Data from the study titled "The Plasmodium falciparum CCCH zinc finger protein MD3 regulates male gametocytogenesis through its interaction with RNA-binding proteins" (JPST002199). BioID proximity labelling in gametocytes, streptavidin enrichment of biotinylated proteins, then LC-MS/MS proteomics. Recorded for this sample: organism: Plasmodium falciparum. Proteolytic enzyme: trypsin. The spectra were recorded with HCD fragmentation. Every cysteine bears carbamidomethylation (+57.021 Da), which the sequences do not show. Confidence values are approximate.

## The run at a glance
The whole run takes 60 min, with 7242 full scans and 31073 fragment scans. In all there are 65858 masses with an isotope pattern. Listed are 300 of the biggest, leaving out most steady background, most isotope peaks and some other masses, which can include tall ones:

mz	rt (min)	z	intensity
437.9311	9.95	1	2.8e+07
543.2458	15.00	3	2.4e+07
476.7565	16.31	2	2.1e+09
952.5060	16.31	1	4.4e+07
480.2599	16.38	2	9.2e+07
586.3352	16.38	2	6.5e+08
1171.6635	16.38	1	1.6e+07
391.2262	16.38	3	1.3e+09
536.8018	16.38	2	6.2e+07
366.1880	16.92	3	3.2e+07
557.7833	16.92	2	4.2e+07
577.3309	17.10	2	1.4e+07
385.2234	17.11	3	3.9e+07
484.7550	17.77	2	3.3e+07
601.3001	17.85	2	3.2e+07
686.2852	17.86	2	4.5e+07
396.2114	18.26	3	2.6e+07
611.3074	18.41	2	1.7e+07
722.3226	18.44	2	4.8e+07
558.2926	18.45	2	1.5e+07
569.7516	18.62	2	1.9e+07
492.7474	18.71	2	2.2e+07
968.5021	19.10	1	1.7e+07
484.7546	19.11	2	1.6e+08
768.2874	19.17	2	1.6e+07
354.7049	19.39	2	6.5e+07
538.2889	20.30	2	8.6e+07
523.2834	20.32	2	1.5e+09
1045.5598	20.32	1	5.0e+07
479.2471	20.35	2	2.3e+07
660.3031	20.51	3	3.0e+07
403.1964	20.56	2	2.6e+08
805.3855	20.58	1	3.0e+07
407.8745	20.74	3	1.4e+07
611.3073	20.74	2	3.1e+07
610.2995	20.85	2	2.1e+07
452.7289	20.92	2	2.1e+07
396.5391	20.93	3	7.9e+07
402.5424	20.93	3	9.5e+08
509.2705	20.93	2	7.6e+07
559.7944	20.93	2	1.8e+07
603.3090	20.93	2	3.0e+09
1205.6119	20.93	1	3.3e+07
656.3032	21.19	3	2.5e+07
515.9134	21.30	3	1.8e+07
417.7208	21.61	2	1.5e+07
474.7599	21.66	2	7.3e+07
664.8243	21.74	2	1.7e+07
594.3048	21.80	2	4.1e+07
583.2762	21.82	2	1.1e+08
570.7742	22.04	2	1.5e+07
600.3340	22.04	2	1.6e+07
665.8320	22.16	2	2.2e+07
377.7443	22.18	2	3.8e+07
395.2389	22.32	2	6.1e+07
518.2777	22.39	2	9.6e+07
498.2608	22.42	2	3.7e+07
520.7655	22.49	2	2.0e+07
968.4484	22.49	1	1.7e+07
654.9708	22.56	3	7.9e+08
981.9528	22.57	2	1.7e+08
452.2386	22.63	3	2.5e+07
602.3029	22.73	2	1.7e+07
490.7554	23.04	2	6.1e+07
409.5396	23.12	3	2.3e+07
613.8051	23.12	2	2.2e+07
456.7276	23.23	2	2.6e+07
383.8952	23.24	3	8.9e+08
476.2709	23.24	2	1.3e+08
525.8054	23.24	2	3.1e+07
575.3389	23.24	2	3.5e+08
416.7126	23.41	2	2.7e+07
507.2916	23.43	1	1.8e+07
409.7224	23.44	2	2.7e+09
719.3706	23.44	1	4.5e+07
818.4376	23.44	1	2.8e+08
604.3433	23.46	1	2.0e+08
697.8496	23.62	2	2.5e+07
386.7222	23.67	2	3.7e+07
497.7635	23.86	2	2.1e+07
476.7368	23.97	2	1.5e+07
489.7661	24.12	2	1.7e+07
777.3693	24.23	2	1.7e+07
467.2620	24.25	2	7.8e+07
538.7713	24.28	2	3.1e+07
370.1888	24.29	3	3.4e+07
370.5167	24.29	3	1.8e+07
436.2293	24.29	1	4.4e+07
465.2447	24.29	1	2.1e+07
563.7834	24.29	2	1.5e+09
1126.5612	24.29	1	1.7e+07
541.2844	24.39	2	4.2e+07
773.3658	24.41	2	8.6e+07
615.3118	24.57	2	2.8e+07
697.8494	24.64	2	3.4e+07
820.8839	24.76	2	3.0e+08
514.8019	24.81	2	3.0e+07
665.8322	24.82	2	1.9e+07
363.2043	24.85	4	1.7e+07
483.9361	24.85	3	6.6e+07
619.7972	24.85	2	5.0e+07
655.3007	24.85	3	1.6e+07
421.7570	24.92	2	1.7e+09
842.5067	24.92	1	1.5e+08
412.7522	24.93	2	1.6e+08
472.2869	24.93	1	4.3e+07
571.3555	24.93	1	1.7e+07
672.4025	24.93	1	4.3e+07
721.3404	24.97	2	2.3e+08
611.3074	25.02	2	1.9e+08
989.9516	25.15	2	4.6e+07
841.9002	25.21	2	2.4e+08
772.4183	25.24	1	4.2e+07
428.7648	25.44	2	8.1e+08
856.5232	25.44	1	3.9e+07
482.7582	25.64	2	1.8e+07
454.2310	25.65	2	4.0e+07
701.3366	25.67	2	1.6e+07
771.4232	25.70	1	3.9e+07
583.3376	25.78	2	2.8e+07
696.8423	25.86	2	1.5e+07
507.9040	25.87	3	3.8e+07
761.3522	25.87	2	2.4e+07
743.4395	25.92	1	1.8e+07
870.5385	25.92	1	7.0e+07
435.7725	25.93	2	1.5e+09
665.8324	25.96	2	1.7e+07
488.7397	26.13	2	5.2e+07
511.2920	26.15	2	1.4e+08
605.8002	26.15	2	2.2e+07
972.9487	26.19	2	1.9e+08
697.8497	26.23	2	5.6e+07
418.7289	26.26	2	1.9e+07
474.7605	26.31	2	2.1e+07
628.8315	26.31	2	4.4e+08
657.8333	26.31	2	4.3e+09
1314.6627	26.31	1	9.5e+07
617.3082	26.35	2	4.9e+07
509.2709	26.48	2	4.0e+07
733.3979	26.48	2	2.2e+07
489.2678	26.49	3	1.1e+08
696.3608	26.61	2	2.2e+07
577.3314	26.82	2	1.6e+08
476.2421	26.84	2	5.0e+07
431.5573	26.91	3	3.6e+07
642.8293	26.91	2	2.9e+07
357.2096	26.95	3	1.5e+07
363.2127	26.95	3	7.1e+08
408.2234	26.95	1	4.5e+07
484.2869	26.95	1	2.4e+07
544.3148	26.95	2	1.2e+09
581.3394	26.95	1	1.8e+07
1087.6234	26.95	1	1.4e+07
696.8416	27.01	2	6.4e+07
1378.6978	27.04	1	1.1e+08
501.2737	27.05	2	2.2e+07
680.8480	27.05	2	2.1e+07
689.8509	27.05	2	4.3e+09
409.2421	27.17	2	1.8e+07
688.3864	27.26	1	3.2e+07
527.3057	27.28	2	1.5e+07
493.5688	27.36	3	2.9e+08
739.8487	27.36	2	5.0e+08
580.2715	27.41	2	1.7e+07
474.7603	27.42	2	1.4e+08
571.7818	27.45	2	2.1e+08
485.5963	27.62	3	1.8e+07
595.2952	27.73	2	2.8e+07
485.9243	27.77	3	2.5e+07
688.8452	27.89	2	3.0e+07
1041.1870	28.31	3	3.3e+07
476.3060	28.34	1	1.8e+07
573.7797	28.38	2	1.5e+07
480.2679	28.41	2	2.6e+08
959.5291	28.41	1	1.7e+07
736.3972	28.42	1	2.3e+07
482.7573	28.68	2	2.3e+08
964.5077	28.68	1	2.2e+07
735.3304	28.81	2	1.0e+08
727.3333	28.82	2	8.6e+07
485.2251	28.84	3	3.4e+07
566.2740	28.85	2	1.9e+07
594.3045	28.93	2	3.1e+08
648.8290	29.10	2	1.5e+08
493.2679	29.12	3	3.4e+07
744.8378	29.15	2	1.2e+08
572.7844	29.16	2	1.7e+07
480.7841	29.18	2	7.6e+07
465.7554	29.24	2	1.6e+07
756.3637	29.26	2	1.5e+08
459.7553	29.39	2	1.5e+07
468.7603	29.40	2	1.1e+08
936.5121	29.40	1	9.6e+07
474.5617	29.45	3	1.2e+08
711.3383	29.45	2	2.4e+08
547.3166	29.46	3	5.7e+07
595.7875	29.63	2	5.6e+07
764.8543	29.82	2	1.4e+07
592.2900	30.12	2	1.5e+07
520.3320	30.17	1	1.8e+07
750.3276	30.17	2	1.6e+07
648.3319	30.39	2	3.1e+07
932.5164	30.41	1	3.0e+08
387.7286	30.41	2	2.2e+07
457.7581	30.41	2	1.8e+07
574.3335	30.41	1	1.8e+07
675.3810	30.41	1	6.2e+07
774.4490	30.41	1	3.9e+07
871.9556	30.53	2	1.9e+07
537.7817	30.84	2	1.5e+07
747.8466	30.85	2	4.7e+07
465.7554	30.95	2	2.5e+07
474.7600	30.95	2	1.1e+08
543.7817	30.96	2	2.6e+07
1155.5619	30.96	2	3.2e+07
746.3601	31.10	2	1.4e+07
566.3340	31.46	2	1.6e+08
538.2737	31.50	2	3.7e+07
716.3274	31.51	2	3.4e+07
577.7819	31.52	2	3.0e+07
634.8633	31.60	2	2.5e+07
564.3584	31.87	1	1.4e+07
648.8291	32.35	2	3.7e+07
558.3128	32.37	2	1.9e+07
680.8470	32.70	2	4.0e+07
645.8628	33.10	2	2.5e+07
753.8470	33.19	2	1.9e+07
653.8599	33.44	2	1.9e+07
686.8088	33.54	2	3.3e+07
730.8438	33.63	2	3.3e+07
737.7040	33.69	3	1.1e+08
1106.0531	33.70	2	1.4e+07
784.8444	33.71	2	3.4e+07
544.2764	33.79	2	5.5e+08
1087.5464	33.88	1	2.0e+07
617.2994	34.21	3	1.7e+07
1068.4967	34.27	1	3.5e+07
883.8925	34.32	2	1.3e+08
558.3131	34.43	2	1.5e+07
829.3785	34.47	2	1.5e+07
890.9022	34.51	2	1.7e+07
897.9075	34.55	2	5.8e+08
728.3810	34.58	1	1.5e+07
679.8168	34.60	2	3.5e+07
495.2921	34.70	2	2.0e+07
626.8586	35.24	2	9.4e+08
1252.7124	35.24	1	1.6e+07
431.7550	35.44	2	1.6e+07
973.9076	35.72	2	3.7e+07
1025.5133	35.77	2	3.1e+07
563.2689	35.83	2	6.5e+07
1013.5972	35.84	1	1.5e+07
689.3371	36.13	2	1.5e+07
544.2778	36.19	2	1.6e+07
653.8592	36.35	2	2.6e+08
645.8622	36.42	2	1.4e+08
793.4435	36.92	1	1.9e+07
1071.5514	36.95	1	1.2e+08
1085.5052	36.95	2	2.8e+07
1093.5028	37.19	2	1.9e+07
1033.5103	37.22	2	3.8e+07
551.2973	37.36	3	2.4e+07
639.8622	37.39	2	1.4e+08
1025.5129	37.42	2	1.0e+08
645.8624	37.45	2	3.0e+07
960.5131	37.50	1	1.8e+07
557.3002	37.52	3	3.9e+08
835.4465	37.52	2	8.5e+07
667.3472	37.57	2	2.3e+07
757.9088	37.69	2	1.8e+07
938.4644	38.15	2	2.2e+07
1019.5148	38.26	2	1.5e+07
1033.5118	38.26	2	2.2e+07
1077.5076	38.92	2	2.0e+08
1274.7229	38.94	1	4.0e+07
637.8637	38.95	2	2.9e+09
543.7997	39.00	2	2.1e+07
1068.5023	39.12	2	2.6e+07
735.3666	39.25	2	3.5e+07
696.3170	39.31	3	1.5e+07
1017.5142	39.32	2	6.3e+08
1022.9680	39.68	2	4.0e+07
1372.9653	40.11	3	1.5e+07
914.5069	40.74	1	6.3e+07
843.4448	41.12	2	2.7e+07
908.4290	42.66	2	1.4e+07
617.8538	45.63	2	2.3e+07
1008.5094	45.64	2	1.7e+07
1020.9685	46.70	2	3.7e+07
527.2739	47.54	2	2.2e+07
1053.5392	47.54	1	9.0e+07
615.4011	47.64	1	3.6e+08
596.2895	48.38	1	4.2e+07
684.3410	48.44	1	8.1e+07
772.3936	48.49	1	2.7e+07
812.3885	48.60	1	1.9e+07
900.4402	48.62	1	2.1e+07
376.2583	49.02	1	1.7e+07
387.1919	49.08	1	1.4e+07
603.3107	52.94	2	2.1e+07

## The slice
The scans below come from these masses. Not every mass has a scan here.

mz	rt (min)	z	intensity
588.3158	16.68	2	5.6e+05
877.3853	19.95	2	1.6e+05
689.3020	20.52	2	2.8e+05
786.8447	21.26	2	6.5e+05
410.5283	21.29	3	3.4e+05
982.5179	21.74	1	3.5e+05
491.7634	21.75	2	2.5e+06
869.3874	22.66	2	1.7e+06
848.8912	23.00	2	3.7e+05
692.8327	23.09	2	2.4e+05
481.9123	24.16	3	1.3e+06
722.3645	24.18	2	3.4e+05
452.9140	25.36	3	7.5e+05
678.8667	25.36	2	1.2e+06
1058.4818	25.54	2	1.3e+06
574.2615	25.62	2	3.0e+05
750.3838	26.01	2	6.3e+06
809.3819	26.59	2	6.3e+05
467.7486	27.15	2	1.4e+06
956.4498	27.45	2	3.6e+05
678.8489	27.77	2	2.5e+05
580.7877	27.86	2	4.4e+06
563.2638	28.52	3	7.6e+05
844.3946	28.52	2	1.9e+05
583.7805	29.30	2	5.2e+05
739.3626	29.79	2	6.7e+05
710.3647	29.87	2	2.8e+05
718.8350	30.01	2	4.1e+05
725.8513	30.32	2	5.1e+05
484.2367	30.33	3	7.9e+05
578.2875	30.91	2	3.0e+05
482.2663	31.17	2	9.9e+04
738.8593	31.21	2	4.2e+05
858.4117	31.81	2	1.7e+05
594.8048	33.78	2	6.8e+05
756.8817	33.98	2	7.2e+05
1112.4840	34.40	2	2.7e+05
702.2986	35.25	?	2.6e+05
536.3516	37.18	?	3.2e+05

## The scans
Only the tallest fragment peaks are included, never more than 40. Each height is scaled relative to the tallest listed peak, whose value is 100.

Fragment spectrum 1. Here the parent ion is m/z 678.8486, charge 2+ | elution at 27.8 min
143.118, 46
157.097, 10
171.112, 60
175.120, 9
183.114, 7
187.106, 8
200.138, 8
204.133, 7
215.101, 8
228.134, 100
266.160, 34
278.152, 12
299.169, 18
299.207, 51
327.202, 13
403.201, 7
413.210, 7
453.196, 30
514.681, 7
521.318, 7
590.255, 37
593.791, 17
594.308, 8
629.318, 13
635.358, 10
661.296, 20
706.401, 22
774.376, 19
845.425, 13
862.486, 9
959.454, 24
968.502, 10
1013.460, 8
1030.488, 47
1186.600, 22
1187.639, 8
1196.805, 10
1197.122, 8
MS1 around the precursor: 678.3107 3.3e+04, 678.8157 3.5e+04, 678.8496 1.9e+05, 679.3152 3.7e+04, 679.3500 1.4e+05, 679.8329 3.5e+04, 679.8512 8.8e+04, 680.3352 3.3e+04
Assignments: -
Possible sequences: none found

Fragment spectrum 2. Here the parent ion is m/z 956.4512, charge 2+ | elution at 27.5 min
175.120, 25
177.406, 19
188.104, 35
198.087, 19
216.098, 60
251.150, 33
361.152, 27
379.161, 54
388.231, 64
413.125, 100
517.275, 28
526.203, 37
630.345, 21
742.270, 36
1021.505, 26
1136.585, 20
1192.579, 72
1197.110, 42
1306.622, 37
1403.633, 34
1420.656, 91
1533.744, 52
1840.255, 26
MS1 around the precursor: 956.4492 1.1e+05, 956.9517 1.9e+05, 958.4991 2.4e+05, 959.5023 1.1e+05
Assignments:
ion	m/z
y1 +R	175.120
y3 +NV	388.231
y4 +E	517.275
y8	1021.505
y10 +GN	1192.579
y11 +N	1306.622
y12 +N	1420.656
y13 +I	1533.744
b2 +NT	216.098
b3 +Y	379.161
y12-NH3	1403.633
b2-H2O	198.087
b3-H2O	361.152
a2	188.104
Possible sequences: {"NTYINNGNNNYLENVR": 0.99}

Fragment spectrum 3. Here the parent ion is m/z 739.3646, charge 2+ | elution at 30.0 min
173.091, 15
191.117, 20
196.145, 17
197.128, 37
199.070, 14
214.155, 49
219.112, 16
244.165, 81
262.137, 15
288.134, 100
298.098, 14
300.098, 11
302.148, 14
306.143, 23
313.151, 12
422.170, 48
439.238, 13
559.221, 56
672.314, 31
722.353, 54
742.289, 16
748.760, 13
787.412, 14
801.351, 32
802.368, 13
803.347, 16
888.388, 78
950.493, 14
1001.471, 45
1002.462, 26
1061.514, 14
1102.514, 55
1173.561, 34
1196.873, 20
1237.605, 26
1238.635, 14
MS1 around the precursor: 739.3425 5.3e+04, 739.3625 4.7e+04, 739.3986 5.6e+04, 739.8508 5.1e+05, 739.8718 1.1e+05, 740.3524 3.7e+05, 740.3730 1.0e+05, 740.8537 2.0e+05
Assignments:
ion	m/z
y2 +DK	262.137
y3 +C	422.170
y5 +LH	672.314
y6 +E	801.351
y7 +S	888.388
y8 +L	1001.471
y6 M+1	802.368
y8 M+1	1002.462
Possible sequences: {"GAFAKLSELHCDK isolated at M+2": 0.90}

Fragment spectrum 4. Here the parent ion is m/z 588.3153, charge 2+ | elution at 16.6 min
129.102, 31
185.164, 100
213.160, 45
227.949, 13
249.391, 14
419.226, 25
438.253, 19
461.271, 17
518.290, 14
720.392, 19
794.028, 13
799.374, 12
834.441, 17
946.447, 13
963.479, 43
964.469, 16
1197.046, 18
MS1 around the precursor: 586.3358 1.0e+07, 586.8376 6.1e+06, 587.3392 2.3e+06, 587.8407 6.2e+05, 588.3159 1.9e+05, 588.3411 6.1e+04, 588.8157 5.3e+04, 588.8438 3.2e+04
Assignments:
ion	m/z
y4	419.226
y5 +V	518.290
y7 +TT	720.392
y8 +N	834.441
y9 +E	963.479
b2 +VI	213.160
y1-H2O	129.102
y9-NH3	946.447
a2	185.164
y9 M+1	964.469
Possible sequences: {"VIENTTVGTNK": 0.99}

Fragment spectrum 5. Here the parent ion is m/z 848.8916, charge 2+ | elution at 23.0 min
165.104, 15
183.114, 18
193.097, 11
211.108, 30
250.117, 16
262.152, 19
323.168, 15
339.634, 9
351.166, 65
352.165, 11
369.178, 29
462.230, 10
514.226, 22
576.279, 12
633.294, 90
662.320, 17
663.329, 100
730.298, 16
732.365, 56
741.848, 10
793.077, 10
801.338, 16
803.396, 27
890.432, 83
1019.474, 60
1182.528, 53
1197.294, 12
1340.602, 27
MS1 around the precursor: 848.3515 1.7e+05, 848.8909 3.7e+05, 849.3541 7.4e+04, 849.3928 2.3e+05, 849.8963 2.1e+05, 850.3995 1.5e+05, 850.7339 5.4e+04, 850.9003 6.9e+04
Assignments:
ion	m/z
y9	1182.528
b3 +HVN(deam)	352.165
Possible sequences: {"HVN(deam)YNMYELDRNK": 0.25, "HVNYNMYELDRN(deam)K": 0.15}

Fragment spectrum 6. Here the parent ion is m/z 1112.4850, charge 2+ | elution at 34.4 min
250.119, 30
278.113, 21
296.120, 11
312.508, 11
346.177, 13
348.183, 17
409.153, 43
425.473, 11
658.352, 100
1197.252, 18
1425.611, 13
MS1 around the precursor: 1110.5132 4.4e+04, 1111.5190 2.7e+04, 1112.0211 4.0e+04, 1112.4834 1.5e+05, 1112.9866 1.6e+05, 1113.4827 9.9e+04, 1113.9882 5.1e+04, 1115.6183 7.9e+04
Assignments:
ion	m/z
y3 +NSK	348.183
y6 +PNV	658.352
y12	1425.611
b2 +NY	278.113
b3 +M	409.153
a2	250.119
Possible sequences: {"NYMYNINNMNYMPNVNSK": 0.90}

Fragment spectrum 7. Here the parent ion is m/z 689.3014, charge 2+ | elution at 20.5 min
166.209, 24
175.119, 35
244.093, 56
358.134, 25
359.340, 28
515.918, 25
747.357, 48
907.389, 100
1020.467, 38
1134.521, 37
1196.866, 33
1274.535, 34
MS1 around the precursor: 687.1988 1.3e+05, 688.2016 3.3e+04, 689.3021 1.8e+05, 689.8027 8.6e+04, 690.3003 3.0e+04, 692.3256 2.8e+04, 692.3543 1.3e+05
Assignments:
ion	m/z
y1 +R	175.119
y6	747.357
y7 +C	907.389
y8 +L	1020.467
y9 +N	1134.521
b2 +NE	244.093
b3 +N	358.134
Possible sequences: {"NENLCNMNNVR": 0.99}

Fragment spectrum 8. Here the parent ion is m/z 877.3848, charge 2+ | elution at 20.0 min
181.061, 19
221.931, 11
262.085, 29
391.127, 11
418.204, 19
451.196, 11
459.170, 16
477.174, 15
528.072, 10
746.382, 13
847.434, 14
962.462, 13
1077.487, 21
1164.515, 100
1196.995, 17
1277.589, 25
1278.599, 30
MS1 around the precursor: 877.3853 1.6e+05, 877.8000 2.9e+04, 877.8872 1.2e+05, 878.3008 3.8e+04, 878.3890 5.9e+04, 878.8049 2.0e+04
Assignments:
ion	m/z
y3 +NER	418.204
y6 +NTI	746.382
y7 +T	847.434
y8 +D	962.462
y9 +D	1077.487
y10 +S	1164.515
y11 +I	1277.589
b2 +NM(ox)	262.085
b4 +NT	477.174
b4-H2O	459.170
y11 M+1	1278.599
Possible sequences: {"NM(ox)NTISDDTNTINER": 0.99}

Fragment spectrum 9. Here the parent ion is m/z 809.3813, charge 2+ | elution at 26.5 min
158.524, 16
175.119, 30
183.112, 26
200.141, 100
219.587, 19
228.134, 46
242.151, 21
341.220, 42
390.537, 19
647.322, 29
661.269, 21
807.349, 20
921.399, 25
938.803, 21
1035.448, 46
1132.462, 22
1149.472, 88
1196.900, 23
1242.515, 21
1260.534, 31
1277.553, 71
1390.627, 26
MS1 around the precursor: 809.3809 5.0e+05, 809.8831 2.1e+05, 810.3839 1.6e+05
Assignments:
ion	m/z
y1 +R	175.119
y5	647.322
y6 +C	807.349
y7 +N	921.399
y8 +N	1035.448
y9 +N	1149.472
y10 +Q	1277.553
y11 +L	1390.627
b2 +NL	228.134
b3 +L	341.220
y9-NH3	1132.462
y10-NH3	1260.534
a2	200.141
LQ internal	242.151
Possible sequences: {"NLLQNNNCNMNIR": 0.99}

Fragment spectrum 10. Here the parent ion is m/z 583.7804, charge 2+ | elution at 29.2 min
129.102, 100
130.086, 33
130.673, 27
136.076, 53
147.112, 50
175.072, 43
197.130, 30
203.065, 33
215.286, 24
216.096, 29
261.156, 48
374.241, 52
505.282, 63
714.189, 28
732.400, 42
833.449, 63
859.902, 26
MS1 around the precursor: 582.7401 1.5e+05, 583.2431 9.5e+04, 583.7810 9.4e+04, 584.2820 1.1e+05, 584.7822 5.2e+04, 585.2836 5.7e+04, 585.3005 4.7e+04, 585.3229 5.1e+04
Assignments:
ion	m/z
y1 +K	147.112
y2 +N	261.156
y3 +L	374.241
y4 +M	505.282
y6 +NI	732.400
y7 +T	833.449
b2 +DS	203.065
y1-H2O	129.102
y1-NH3	130.086
a2	175.072
TN internal	216.096
Possible sequences: {"DSMTNIMLNK": 0.99}

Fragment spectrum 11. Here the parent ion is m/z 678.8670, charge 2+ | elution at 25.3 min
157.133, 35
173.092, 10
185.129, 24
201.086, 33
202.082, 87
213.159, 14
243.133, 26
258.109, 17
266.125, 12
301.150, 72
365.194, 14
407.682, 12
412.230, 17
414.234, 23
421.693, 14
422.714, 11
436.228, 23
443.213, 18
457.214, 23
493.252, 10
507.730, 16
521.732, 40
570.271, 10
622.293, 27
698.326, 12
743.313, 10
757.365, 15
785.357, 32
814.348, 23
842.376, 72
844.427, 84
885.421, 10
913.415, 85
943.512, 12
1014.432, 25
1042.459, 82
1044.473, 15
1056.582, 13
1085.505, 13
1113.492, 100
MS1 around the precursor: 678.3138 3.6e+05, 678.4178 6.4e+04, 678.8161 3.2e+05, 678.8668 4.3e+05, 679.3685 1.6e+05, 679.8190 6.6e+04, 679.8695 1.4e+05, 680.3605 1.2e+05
Assignments:
ion	m/z
y3 +HQK	412.230
y7	844.427
y7^2	422.714
y9 +LV	1056.582
b2 +SN	202.082
b3 +V	301.150
b4 +L	414.234
PSTFH internal	570.271
PSTFHQ internal	698.326
Possible sequences: {"SNVLVPSTFHQK": 0.90}

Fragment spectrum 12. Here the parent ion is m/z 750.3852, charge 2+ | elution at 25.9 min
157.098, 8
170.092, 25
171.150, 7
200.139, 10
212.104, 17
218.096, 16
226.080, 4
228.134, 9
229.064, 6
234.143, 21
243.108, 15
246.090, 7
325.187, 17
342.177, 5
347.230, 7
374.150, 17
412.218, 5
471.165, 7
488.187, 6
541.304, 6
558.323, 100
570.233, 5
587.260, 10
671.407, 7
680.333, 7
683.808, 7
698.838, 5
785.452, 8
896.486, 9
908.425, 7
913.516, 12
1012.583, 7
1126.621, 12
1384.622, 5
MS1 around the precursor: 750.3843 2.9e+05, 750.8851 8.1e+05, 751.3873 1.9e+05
Assignments:
ion	m/z
y2 +SK	234.143
y3 +I	347.230
y5 +PN	558.323
y6 +I	671.407
y7 +N	785.452
y8 +Q	913.516
y9 +V	1012.583
y10 +N	1126.621
b2 +NM	246.090
b3 +Q	374.150
b4 +N	488.187
b5 +V	587.260
y5-NH3	541.304
y8-NH3	896.486
b2-NH3	229.064
b4-NH3	471.165
b5-NH3	570.233
a2	218.096
VQ-CO internal	200.139
PN internal	212.104
VQ internal	228.134
QN internal	243.108
NIP internal	325.187
QNV internal	342.177
PNIS internal	412.218
Possible sequences: {"NMQNVQNIPNISK": 0.99}

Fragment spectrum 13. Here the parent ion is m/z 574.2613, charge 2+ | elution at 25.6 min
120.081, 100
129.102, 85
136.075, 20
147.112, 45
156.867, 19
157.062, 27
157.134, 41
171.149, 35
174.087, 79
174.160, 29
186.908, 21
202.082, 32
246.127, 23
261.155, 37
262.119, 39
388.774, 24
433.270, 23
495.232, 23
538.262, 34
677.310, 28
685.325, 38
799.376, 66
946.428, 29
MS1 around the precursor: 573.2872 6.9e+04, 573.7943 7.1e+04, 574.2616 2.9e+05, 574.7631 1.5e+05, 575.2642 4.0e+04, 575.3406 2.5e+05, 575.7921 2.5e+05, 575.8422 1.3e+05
Assignments:
ion	m/z
y1 +K	147.112
y2 +N	261.155
y4 +NY	538.262
y5 +F	685.325
y6 +N	799.376
y7 +F	946.428
b2 +NS	202.082
y1-H2O	129.102
a2	174.087
FN internal	262.119
imm. F	120.081
imm. Y	136.075
Possible sequences: {"NSFNFNYNK": 0.99}

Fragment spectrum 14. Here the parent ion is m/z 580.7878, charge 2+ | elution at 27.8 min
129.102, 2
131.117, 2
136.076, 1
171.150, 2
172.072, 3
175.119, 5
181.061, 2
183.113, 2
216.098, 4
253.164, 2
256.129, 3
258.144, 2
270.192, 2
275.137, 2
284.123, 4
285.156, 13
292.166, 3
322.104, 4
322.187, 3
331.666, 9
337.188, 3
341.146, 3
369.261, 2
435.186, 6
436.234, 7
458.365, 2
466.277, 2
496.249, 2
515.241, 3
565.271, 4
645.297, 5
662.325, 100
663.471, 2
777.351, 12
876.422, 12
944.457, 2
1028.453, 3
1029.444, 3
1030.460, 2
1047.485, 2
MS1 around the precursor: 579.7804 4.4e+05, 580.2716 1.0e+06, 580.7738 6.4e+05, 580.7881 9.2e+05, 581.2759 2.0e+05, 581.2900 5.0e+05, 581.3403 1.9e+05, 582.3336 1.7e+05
Assignments:
ion	m/z
y5	662.325
y5^2	331.666
y6 +D	777.351
y7 +V	876.422
y9 +NG	1047.485
b3 +ING	285.156
y1-H2O	129.102
y5-NH3	645.297
y9-NH3	1030.460
y9-H2O^2	515.241
NG internal	172.072
Possible sequences: {"INGVDQCNLK": 0.45, "LNGVDQCNLK": 0.45}
I/L variants: identical fragment masses.

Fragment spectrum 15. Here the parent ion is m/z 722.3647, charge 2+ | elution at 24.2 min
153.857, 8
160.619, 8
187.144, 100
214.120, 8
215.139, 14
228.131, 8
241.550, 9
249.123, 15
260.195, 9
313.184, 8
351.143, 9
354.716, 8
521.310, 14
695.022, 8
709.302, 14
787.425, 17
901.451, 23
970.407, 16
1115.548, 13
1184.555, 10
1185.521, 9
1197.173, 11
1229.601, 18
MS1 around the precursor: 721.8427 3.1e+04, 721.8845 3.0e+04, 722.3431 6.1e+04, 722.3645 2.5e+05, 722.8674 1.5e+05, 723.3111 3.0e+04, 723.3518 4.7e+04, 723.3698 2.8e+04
Assignments:
ion	m/z
y2 +IK	260.195
y4 +NF	521.310
y6 +HE	787.425
y7 +N	901.451
y9 +DV	1115.548
y10 +N	1229.601
b2 +TL	215.139
b10	1184.555
a2	187.144
VN internal	214.120
LN internal	228.131
Possible sequences: {"TLNDVNHENFIK": 0.99}

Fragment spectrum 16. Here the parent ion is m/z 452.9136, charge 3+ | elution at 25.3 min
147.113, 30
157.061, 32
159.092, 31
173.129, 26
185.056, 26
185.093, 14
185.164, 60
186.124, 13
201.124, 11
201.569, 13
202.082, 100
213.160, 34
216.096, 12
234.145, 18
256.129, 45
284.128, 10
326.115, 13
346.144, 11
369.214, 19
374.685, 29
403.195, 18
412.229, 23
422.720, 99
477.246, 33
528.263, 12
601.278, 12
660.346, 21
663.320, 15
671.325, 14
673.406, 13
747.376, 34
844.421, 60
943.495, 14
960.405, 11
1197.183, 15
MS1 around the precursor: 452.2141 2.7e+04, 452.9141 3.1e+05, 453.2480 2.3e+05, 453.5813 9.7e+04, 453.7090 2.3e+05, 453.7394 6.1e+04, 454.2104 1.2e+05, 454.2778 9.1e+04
The same neutral mass as scan 11, at another charge and at about the same time. Recurring here: scan 11's b2, y3, y7 and y7^2.
Assignments:
ion	m/z
y1 +K	147.113
y3 +HQ	412.229
y5 +TF	660.346
y6 +S	747.376
y7 +P	844.421
y7^2	422.720
y8 +V	943.495
b2 +SN	202.082
b2-NH3	185.056
b3-NH3	284.128
PS internal	185.093
VL-CO internal	185.164
VL internal	213.160
Possible sequences: {"SNVLVPSTFHQK": 0.99}

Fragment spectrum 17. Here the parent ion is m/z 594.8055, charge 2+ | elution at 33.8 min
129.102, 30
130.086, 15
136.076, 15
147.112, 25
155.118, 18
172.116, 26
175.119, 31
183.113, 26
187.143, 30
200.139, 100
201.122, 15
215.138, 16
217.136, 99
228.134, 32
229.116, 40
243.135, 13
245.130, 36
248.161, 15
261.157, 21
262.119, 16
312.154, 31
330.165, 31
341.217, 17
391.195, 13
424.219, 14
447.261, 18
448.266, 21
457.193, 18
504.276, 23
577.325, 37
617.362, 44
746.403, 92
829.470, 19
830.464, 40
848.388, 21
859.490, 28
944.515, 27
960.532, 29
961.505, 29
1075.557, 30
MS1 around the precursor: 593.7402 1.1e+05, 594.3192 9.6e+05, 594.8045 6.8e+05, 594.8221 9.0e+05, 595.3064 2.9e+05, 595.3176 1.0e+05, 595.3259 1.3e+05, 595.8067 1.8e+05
Assignments:
ion	m/z
y1 +K	147.112
y2 +N	261.157
y3 +Y	424.219
y6 +FNY	848.388
b2 +NL	228.134
b3 +L	341.217
y1-H2O	129.102
y1-NH3	130.086
a2	200.139
imm. Y	136.076
Possible sequences: {"NLLFNYYNK": 0.99}
Likely co-fragmented peptide: IDTIEIITDR (2+, m/z 594.83): y1 175.119, b2 229.116, b3 330.165, y3 391.195, y4 504.276, y5 617.362, y6 746.403, y7 859.490, y8 960.532, y9 1075.557

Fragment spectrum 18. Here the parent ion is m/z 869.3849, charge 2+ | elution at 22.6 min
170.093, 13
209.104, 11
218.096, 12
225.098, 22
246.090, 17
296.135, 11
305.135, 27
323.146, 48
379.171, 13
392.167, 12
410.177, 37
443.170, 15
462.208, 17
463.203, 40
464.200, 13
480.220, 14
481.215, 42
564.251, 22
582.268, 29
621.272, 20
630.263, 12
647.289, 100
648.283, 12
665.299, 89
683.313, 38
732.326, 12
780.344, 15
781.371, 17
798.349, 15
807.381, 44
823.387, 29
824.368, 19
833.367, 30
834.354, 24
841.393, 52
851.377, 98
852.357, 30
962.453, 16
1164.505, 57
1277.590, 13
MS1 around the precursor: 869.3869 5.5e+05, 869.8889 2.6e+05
Relative to scan 8, the neutral mass is about 16.00 Da lighter. Shared peaks include that scan's y8, y10 and y11. Shifted by that mass: scan 8's b2 to 246.090.
Assignments:
ion	m/z
y8	962.453
y10 +SD	1164.505
y11 +I	1277.590
b2 +NM	246.090
b4-H2O	443.170
a2	218.096
Possible sequences: {"NMNTISDDTNTINER": 0.90}

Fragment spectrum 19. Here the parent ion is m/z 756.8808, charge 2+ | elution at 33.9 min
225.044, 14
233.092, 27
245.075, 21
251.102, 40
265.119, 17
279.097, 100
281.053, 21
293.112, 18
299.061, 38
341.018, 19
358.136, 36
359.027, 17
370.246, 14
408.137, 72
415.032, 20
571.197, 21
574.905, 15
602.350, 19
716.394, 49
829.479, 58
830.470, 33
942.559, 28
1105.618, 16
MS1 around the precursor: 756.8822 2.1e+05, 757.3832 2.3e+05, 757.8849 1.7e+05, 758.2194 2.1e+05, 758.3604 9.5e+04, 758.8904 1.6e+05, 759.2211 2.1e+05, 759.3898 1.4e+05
Assignments:
ion	m/z
y5	602.350
y6 +N	716.394
y7 +I	829.479
y8 +I	942.559
y9 +Y	1105.618
b2 +YD	279.097
b3 +E	408.137
b4 +Y	571.197
a2	251.102
DE internal	245.075
EY-CO internal	265.119
EY internal	293.112
NQD internal	358.136
y7 M+1	830.470
Possible sequences: {"YDEYIINQDVLK": 0.99}

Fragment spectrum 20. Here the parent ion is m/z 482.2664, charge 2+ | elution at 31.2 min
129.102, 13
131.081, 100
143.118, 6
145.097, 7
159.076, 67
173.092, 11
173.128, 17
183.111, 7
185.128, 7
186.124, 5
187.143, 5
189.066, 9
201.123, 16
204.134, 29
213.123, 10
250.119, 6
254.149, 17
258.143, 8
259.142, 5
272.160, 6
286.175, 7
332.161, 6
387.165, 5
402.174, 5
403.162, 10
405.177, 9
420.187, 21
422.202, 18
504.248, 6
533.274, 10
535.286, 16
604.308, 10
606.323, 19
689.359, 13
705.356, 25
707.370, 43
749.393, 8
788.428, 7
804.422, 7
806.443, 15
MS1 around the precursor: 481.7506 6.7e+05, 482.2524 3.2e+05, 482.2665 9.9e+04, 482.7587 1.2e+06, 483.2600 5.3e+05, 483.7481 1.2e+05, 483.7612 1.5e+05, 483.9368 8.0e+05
Assignments: -
Possible sequences: not identified

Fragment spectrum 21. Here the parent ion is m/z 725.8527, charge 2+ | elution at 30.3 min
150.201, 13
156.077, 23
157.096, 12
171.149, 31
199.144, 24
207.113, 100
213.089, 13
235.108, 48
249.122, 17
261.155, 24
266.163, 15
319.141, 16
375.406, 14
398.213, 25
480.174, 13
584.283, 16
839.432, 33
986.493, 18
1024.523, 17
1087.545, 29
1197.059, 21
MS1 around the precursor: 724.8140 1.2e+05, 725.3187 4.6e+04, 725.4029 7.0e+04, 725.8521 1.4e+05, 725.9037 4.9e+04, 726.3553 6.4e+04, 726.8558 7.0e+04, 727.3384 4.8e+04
Assignments:
ion	m/z
y2 +NK	261.155
y3 +H	398.213
y7	839.432
y8 +F	986.493
y9 +T	1087.545
b2 +SF	235.108
a2	207.113
TF internal	249.122
Possible sequences: {"SFETFEQALHNK": 0.99}

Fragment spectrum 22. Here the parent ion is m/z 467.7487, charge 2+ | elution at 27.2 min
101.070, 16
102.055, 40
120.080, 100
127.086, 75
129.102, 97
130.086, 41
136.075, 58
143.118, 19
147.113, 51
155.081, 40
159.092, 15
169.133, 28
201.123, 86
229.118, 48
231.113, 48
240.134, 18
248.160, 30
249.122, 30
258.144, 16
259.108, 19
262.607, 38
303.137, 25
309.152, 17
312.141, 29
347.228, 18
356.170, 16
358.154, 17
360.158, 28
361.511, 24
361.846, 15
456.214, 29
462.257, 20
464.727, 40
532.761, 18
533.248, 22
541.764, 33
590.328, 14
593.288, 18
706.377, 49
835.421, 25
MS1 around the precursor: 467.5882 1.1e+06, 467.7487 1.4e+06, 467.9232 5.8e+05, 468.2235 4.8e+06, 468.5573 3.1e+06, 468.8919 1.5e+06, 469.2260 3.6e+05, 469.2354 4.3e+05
Assignments:
ion	m/z
y1 +K	147.113
y2 +T	248.160
y3 +V	347.228
y4 +D	462.257
y6 +LM	706.377
y7 +E	835.421
b2 +VE	229.118
y1-H2O	129.102
y1-NH3	130.086
a2	201.123
LMD internal	360.158
imm. E	102.055
Possible sequences: {"VELMDVTK": 0.99}

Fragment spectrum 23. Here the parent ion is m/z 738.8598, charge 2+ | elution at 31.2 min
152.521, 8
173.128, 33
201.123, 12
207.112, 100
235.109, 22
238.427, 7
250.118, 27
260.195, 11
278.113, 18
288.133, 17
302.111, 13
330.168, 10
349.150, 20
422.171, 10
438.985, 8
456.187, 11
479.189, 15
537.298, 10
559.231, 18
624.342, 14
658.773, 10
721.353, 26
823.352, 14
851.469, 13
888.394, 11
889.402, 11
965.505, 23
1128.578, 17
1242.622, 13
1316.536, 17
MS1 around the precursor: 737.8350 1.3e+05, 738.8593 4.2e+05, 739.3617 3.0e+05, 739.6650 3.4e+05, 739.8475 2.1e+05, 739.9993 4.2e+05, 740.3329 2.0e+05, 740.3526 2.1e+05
Assignments:
ion	m/z
y2 +LK	260.195
y4 +NY	537.298
y5 +S	624.342
y7 +IN	851.469
y8 +N	965.505
y9 +Y	1128.578
y10 +N	1242.622
b2 +SF	235.109
b3 +N	349.150
b6-H2O	721.353
a2	207.112
NY-CO internal	250.118
NY internal	278.113
NSNY internal	479.189
Possible sequences: {"SFNYNINSNYLK": 0.99}

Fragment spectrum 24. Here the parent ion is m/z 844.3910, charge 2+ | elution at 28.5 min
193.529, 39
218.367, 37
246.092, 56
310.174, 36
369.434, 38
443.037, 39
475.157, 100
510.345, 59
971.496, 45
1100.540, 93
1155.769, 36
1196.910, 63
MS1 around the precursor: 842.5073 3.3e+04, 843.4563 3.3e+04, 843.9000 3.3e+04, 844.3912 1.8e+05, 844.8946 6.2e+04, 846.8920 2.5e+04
Assignments:
ion	m/z
y4	510.345
y8	971.496
y9 +E	1100.540
b2 +MN	246.092
b4 +ND	475.157
Possible sequences: {"MNNDIETMNDHLLK": 0.90}

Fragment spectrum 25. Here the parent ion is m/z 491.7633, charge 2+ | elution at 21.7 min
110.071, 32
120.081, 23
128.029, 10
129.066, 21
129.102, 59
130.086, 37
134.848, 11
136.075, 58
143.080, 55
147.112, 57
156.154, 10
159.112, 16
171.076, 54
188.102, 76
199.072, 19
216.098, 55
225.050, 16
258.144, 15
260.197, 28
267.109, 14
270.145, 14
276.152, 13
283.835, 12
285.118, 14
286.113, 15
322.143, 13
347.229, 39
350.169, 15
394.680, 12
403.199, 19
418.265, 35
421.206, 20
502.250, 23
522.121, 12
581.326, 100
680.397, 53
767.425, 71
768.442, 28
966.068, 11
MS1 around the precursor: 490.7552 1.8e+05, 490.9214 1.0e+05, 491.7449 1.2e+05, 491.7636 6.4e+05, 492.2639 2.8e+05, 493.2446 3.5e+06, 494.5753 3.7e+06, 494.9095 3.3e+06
Assignments:
ion	m/z
y1 +K	147.112
y2 +I	260.197
y3 +S	347.229
y4 +A	418.265
y5 +Y	581.326
y6 +V	680.397
y7 +S	767.425
b2 +NT	216.098
y1-H2O	129.102
y1-NH3	130.086
b2-NH3	199.072
b3-H2O	285.118
a2	188.102
YAS internal	322.143
SVY internal	350.169
SVYA internal	421.206
imm. Y	136.075
Possible sequences: {"NTSVYASIK": 0.99}

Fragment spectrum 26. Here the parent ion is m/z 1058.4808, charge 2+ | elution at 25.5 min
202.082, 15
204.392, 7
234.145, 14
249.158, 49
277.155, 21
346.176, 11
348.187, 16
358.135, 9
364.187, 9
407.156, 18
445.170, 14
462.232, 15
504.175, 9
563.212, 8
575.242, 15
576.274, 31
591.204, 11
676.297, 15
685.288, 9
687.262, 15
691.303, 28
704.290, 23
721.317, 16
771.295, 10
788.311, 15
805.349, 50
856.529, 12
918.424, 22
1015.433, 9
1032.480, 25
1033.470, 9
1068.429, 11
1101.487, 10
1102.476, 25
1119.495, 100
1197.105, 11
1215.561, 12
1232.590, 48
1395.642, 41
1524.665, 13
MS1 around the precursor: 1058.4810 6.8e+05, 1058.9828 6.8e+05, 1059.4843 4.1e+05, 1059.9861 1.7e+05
Assignments:
ion	m/z
y2 +SK	234.145
y3 +N	348.187
y4 +N	462.232
y5 +N	576.274
y6 +D	691.303
y7 +N	805.349
y8 +I	918.424
y9 +N	1032.480
y10 +S	1119.495
y11 +I	1232.590
y12 +Y	1395.642
b2 +YL	277.155
b3 +S	364.187
b6 +NNE	721.317
y7-NH3	788.311
y9-NH3	1015.433
y10-H2O	1101.487
y10-NH3	1102.476
y11-NH3	1215.561
b3-H2O	346.176
b5-NH3	575.242
b6-NH3	704.290
a2	249.158
SN internal	202.082
NNE internal	358.135
NEY internal	407.156
SNNE internal	445.170
y9 M+1	1033.470
Possible sequences: {"YLSNNEYISNINDNNNSK": 0.99}

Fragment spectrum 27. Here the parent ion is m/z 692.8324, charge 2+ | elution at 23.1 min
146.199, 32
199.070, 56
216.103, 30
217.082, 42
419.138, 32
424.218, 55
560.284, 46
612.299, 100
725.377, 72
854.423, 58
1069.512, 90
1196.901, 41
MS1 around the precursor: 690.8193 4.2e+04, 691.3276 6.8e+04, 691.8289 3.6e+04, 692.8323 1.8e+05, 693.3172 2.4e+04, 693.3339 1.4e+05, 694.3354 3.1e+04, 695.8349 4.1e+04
Assignments:
ion	m/z
y4	424.218
y6 +ST	612.299
y7 +I	725.377
y8 +E	854.423
y10 +SQ	1069.512
b2 +ES	217.082
b2-H2O	199.070
Possible sequences: {"ESVSQEISTGYGK": 0.99}

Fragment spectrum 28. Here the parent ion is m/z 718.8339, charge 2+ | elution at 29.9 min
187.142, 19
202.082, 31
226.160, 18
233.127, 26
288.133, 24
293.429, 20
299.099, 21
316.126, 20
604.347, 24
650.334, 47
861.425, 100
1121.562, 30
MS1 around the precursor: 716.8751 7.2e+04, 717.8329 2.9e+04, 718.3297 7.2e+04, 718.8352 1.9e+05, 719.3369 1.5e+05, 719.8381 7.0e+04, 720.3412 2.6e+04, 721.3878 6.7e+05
Assignments:
ion	m/z
y5	650.334
y7 +PN	861.425
y9 +PY	1121.562
b2 +SN	202.082
b3 +N	316.126
b3-NH3	299.099
a3	288.133
Possible sequences: {"SNNPYPNPMQFK": 0.90}

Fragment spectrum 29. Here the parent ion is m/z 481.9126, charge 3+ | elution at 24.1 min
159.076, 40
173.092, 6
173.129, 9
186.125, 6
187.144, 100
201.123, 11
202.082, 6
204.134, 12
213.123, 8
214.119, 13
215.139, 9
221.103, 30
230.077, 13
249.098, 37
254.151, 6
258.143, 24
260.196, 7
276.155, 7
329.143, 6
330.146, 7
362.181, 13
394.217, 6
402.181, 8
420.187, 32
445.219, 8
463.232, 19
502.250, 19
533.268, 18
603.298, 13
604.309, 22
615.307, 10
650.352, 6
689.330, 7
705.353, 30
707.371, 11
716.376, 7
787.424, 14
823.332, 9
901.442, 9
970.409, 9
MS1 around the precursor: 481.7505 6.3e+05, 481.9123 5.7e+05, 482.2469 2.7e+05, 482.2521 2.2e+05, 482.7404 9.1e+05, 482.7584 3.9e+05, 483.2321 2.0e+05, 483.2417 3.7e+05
The same neutral mass as scan 15, in a different charge state and at about the same time. Shared peaks include scan 15's b2, y2, y6 and y7.
Assignments:
ion	m/z
y2 +IK	260.196
y3^2 +F	204.134
y5 +EN	650.352
y6 +H	787.424
y6^2	394.217
y7 +N	901.442
y10^2 +NDV	615.307
b2 +TL	215.139
a2	187.144
NDV internal	329.143
Possible sequences: {"TLNDVNHENFIK": 0.99}

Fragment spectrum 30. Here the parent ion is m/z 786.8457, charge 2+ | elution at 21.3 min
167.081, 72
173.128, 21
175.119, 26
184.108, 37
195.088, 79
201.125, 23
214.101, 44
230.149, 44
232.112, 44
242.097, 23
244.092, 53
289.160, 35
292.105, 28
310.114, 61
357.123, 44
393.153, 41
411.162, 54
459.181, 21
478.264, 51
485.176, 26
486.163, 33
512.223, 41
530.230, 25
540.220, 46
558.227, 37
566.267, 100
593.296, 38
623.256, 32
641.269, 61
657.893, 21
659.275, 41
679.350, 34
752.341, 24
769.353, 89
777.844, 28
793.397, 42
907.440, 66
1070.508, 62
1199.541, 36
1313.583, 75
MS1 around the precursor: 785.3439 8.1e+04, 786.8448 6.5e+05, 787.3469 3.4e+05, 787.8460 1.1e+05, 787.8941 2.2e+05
Assignments:
ion	m/z
y1 +R	175.119
y2 +N	289.160
y4 +NY	566.267
y5 +I	679.350
y6 +N	793.397
y7 +N	907.440
y8 +Y	1070.508
y9 +E	1199.541
y10 +N	1313.583
b2-H2O	242.097
b3-NH3	357.123
b4-H2O	485.176
b4-NH3	486.163
a2	232.112
parent-H2O^2	777.844
Possible sequences: {"QMNEYNNINYNR": 0.99}

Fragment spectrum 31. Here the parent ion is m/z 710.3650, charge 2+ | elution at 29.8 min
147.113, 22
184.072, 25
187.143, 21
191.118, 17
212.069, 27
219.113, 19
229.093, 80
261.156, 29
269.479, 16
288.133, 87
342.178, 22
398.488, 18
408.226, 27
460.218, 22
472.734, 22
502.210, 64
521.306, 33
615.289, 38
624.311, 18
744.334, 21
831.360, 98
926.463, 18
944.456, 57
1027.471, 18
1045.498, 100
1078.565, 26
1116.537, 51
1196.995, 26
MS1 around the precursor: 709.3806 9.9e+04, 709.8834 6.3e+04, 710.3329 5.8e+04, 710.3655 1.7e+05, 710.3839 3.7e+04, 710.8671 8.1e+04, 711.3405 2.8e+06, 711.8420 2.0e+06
Assignments:
ion	m/z
y1 +K	147.113
y2 +N	261.156
y3 +F	408.226
y4 +I	521.306
y9	1078.565
b2 +NN	229.093
b3 +I	342.178
b2-NH3	212.069
Possible sequences: {"NNINDTNIIFNK": 0.99}

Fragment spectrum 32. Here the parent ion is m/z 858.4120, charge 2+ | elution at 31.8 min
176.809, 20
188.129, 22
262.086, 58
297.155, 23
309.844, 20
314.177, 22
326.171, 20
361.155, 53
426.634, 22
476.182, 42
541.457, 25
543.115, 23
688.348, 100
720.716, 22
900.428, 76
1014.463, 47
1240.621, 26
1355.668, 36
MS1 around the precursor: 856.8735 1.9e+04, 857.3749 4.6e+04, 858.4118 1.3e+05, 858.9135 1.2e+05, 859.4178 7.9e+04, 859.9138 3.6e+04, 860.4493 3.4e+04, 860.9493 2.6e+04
Assignments:
ion	m/z
y6	688.348
y8 +PD	900.428
y9 +N	1014.463
y11 +LL	1240.621
y12 +D	1355.668
b2 +M(ox)N	262.086
b3 +V	361.155
b4 +D	476.182
b3-CH4SO	297.155
PVE internal	326.171
Possible sequences: {"M(ox)NVDLLNPDPVEESK": 0.90}

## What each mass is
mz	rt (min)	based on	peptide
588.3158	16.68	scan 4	VIENTTVGTNK
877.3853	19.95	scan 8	NM(ox)NTISDDTNTINER
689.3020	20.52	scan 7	NENLCNMNNVR
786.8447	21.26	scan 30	QMNEYNNINYNR
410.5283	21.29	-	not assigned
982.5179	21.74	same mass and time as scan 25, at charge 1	NTSVYASIK
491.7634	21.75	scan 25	NTSVYASIK
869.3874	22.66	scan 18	NMNTISDDTNTINER
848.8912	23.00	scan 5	HVN(deam)YNMYELDRNK (only a guess)
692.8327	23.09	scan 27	ESVSQEISTGYGK
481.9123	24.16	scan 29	TLNDVNHENFIK
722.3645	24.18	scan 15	TLNDVNHENFIK
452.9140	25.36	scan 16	SNVLVPSTFHQK
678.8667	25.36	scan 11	SNVLVPSTFHQK
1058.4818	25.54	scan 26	YLSNNEYISNINDNNNSK
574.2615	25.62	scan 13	NSFNFNYNK
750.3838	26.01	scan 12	NMQNVQNIPNISK
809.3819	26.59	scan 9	NLLQNNNCNMNIR
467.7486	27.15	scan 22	VELMDVTK
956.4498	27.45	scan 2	NTYINNGNNNYLENVR
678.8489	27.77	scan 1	not assigned
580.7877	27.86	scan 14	INGVDQCNLK (I or L uncertain)
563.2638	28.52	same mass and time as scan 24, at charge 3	MNNDIETMNDHLLK
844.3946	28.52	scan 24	MNNDIETMNDHLLK
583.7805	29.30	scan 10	DSMTNIMLNK
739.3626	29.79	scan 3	GAFAKLSELHCDK isolated at M+2
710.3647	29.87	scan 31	NNINDTNIIFNK
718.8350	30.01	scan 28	SNNPYPNPMQFK
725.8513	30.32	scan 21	SFETFEQALHNK
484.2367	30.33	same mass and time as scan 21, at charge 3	SFETFEQALHNK
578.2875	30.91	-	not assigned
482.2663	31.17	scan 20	not assigned
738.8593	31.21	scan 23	SFNYNINSNYLK
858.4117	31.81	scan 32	M(ox)NVDLLNPDPVEESK
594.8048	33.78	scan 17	NLLFNYYNK
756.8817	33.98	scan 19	YDEYIINQDVLK
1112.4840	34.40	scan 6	NYMYNINNMNYMPNVNSK
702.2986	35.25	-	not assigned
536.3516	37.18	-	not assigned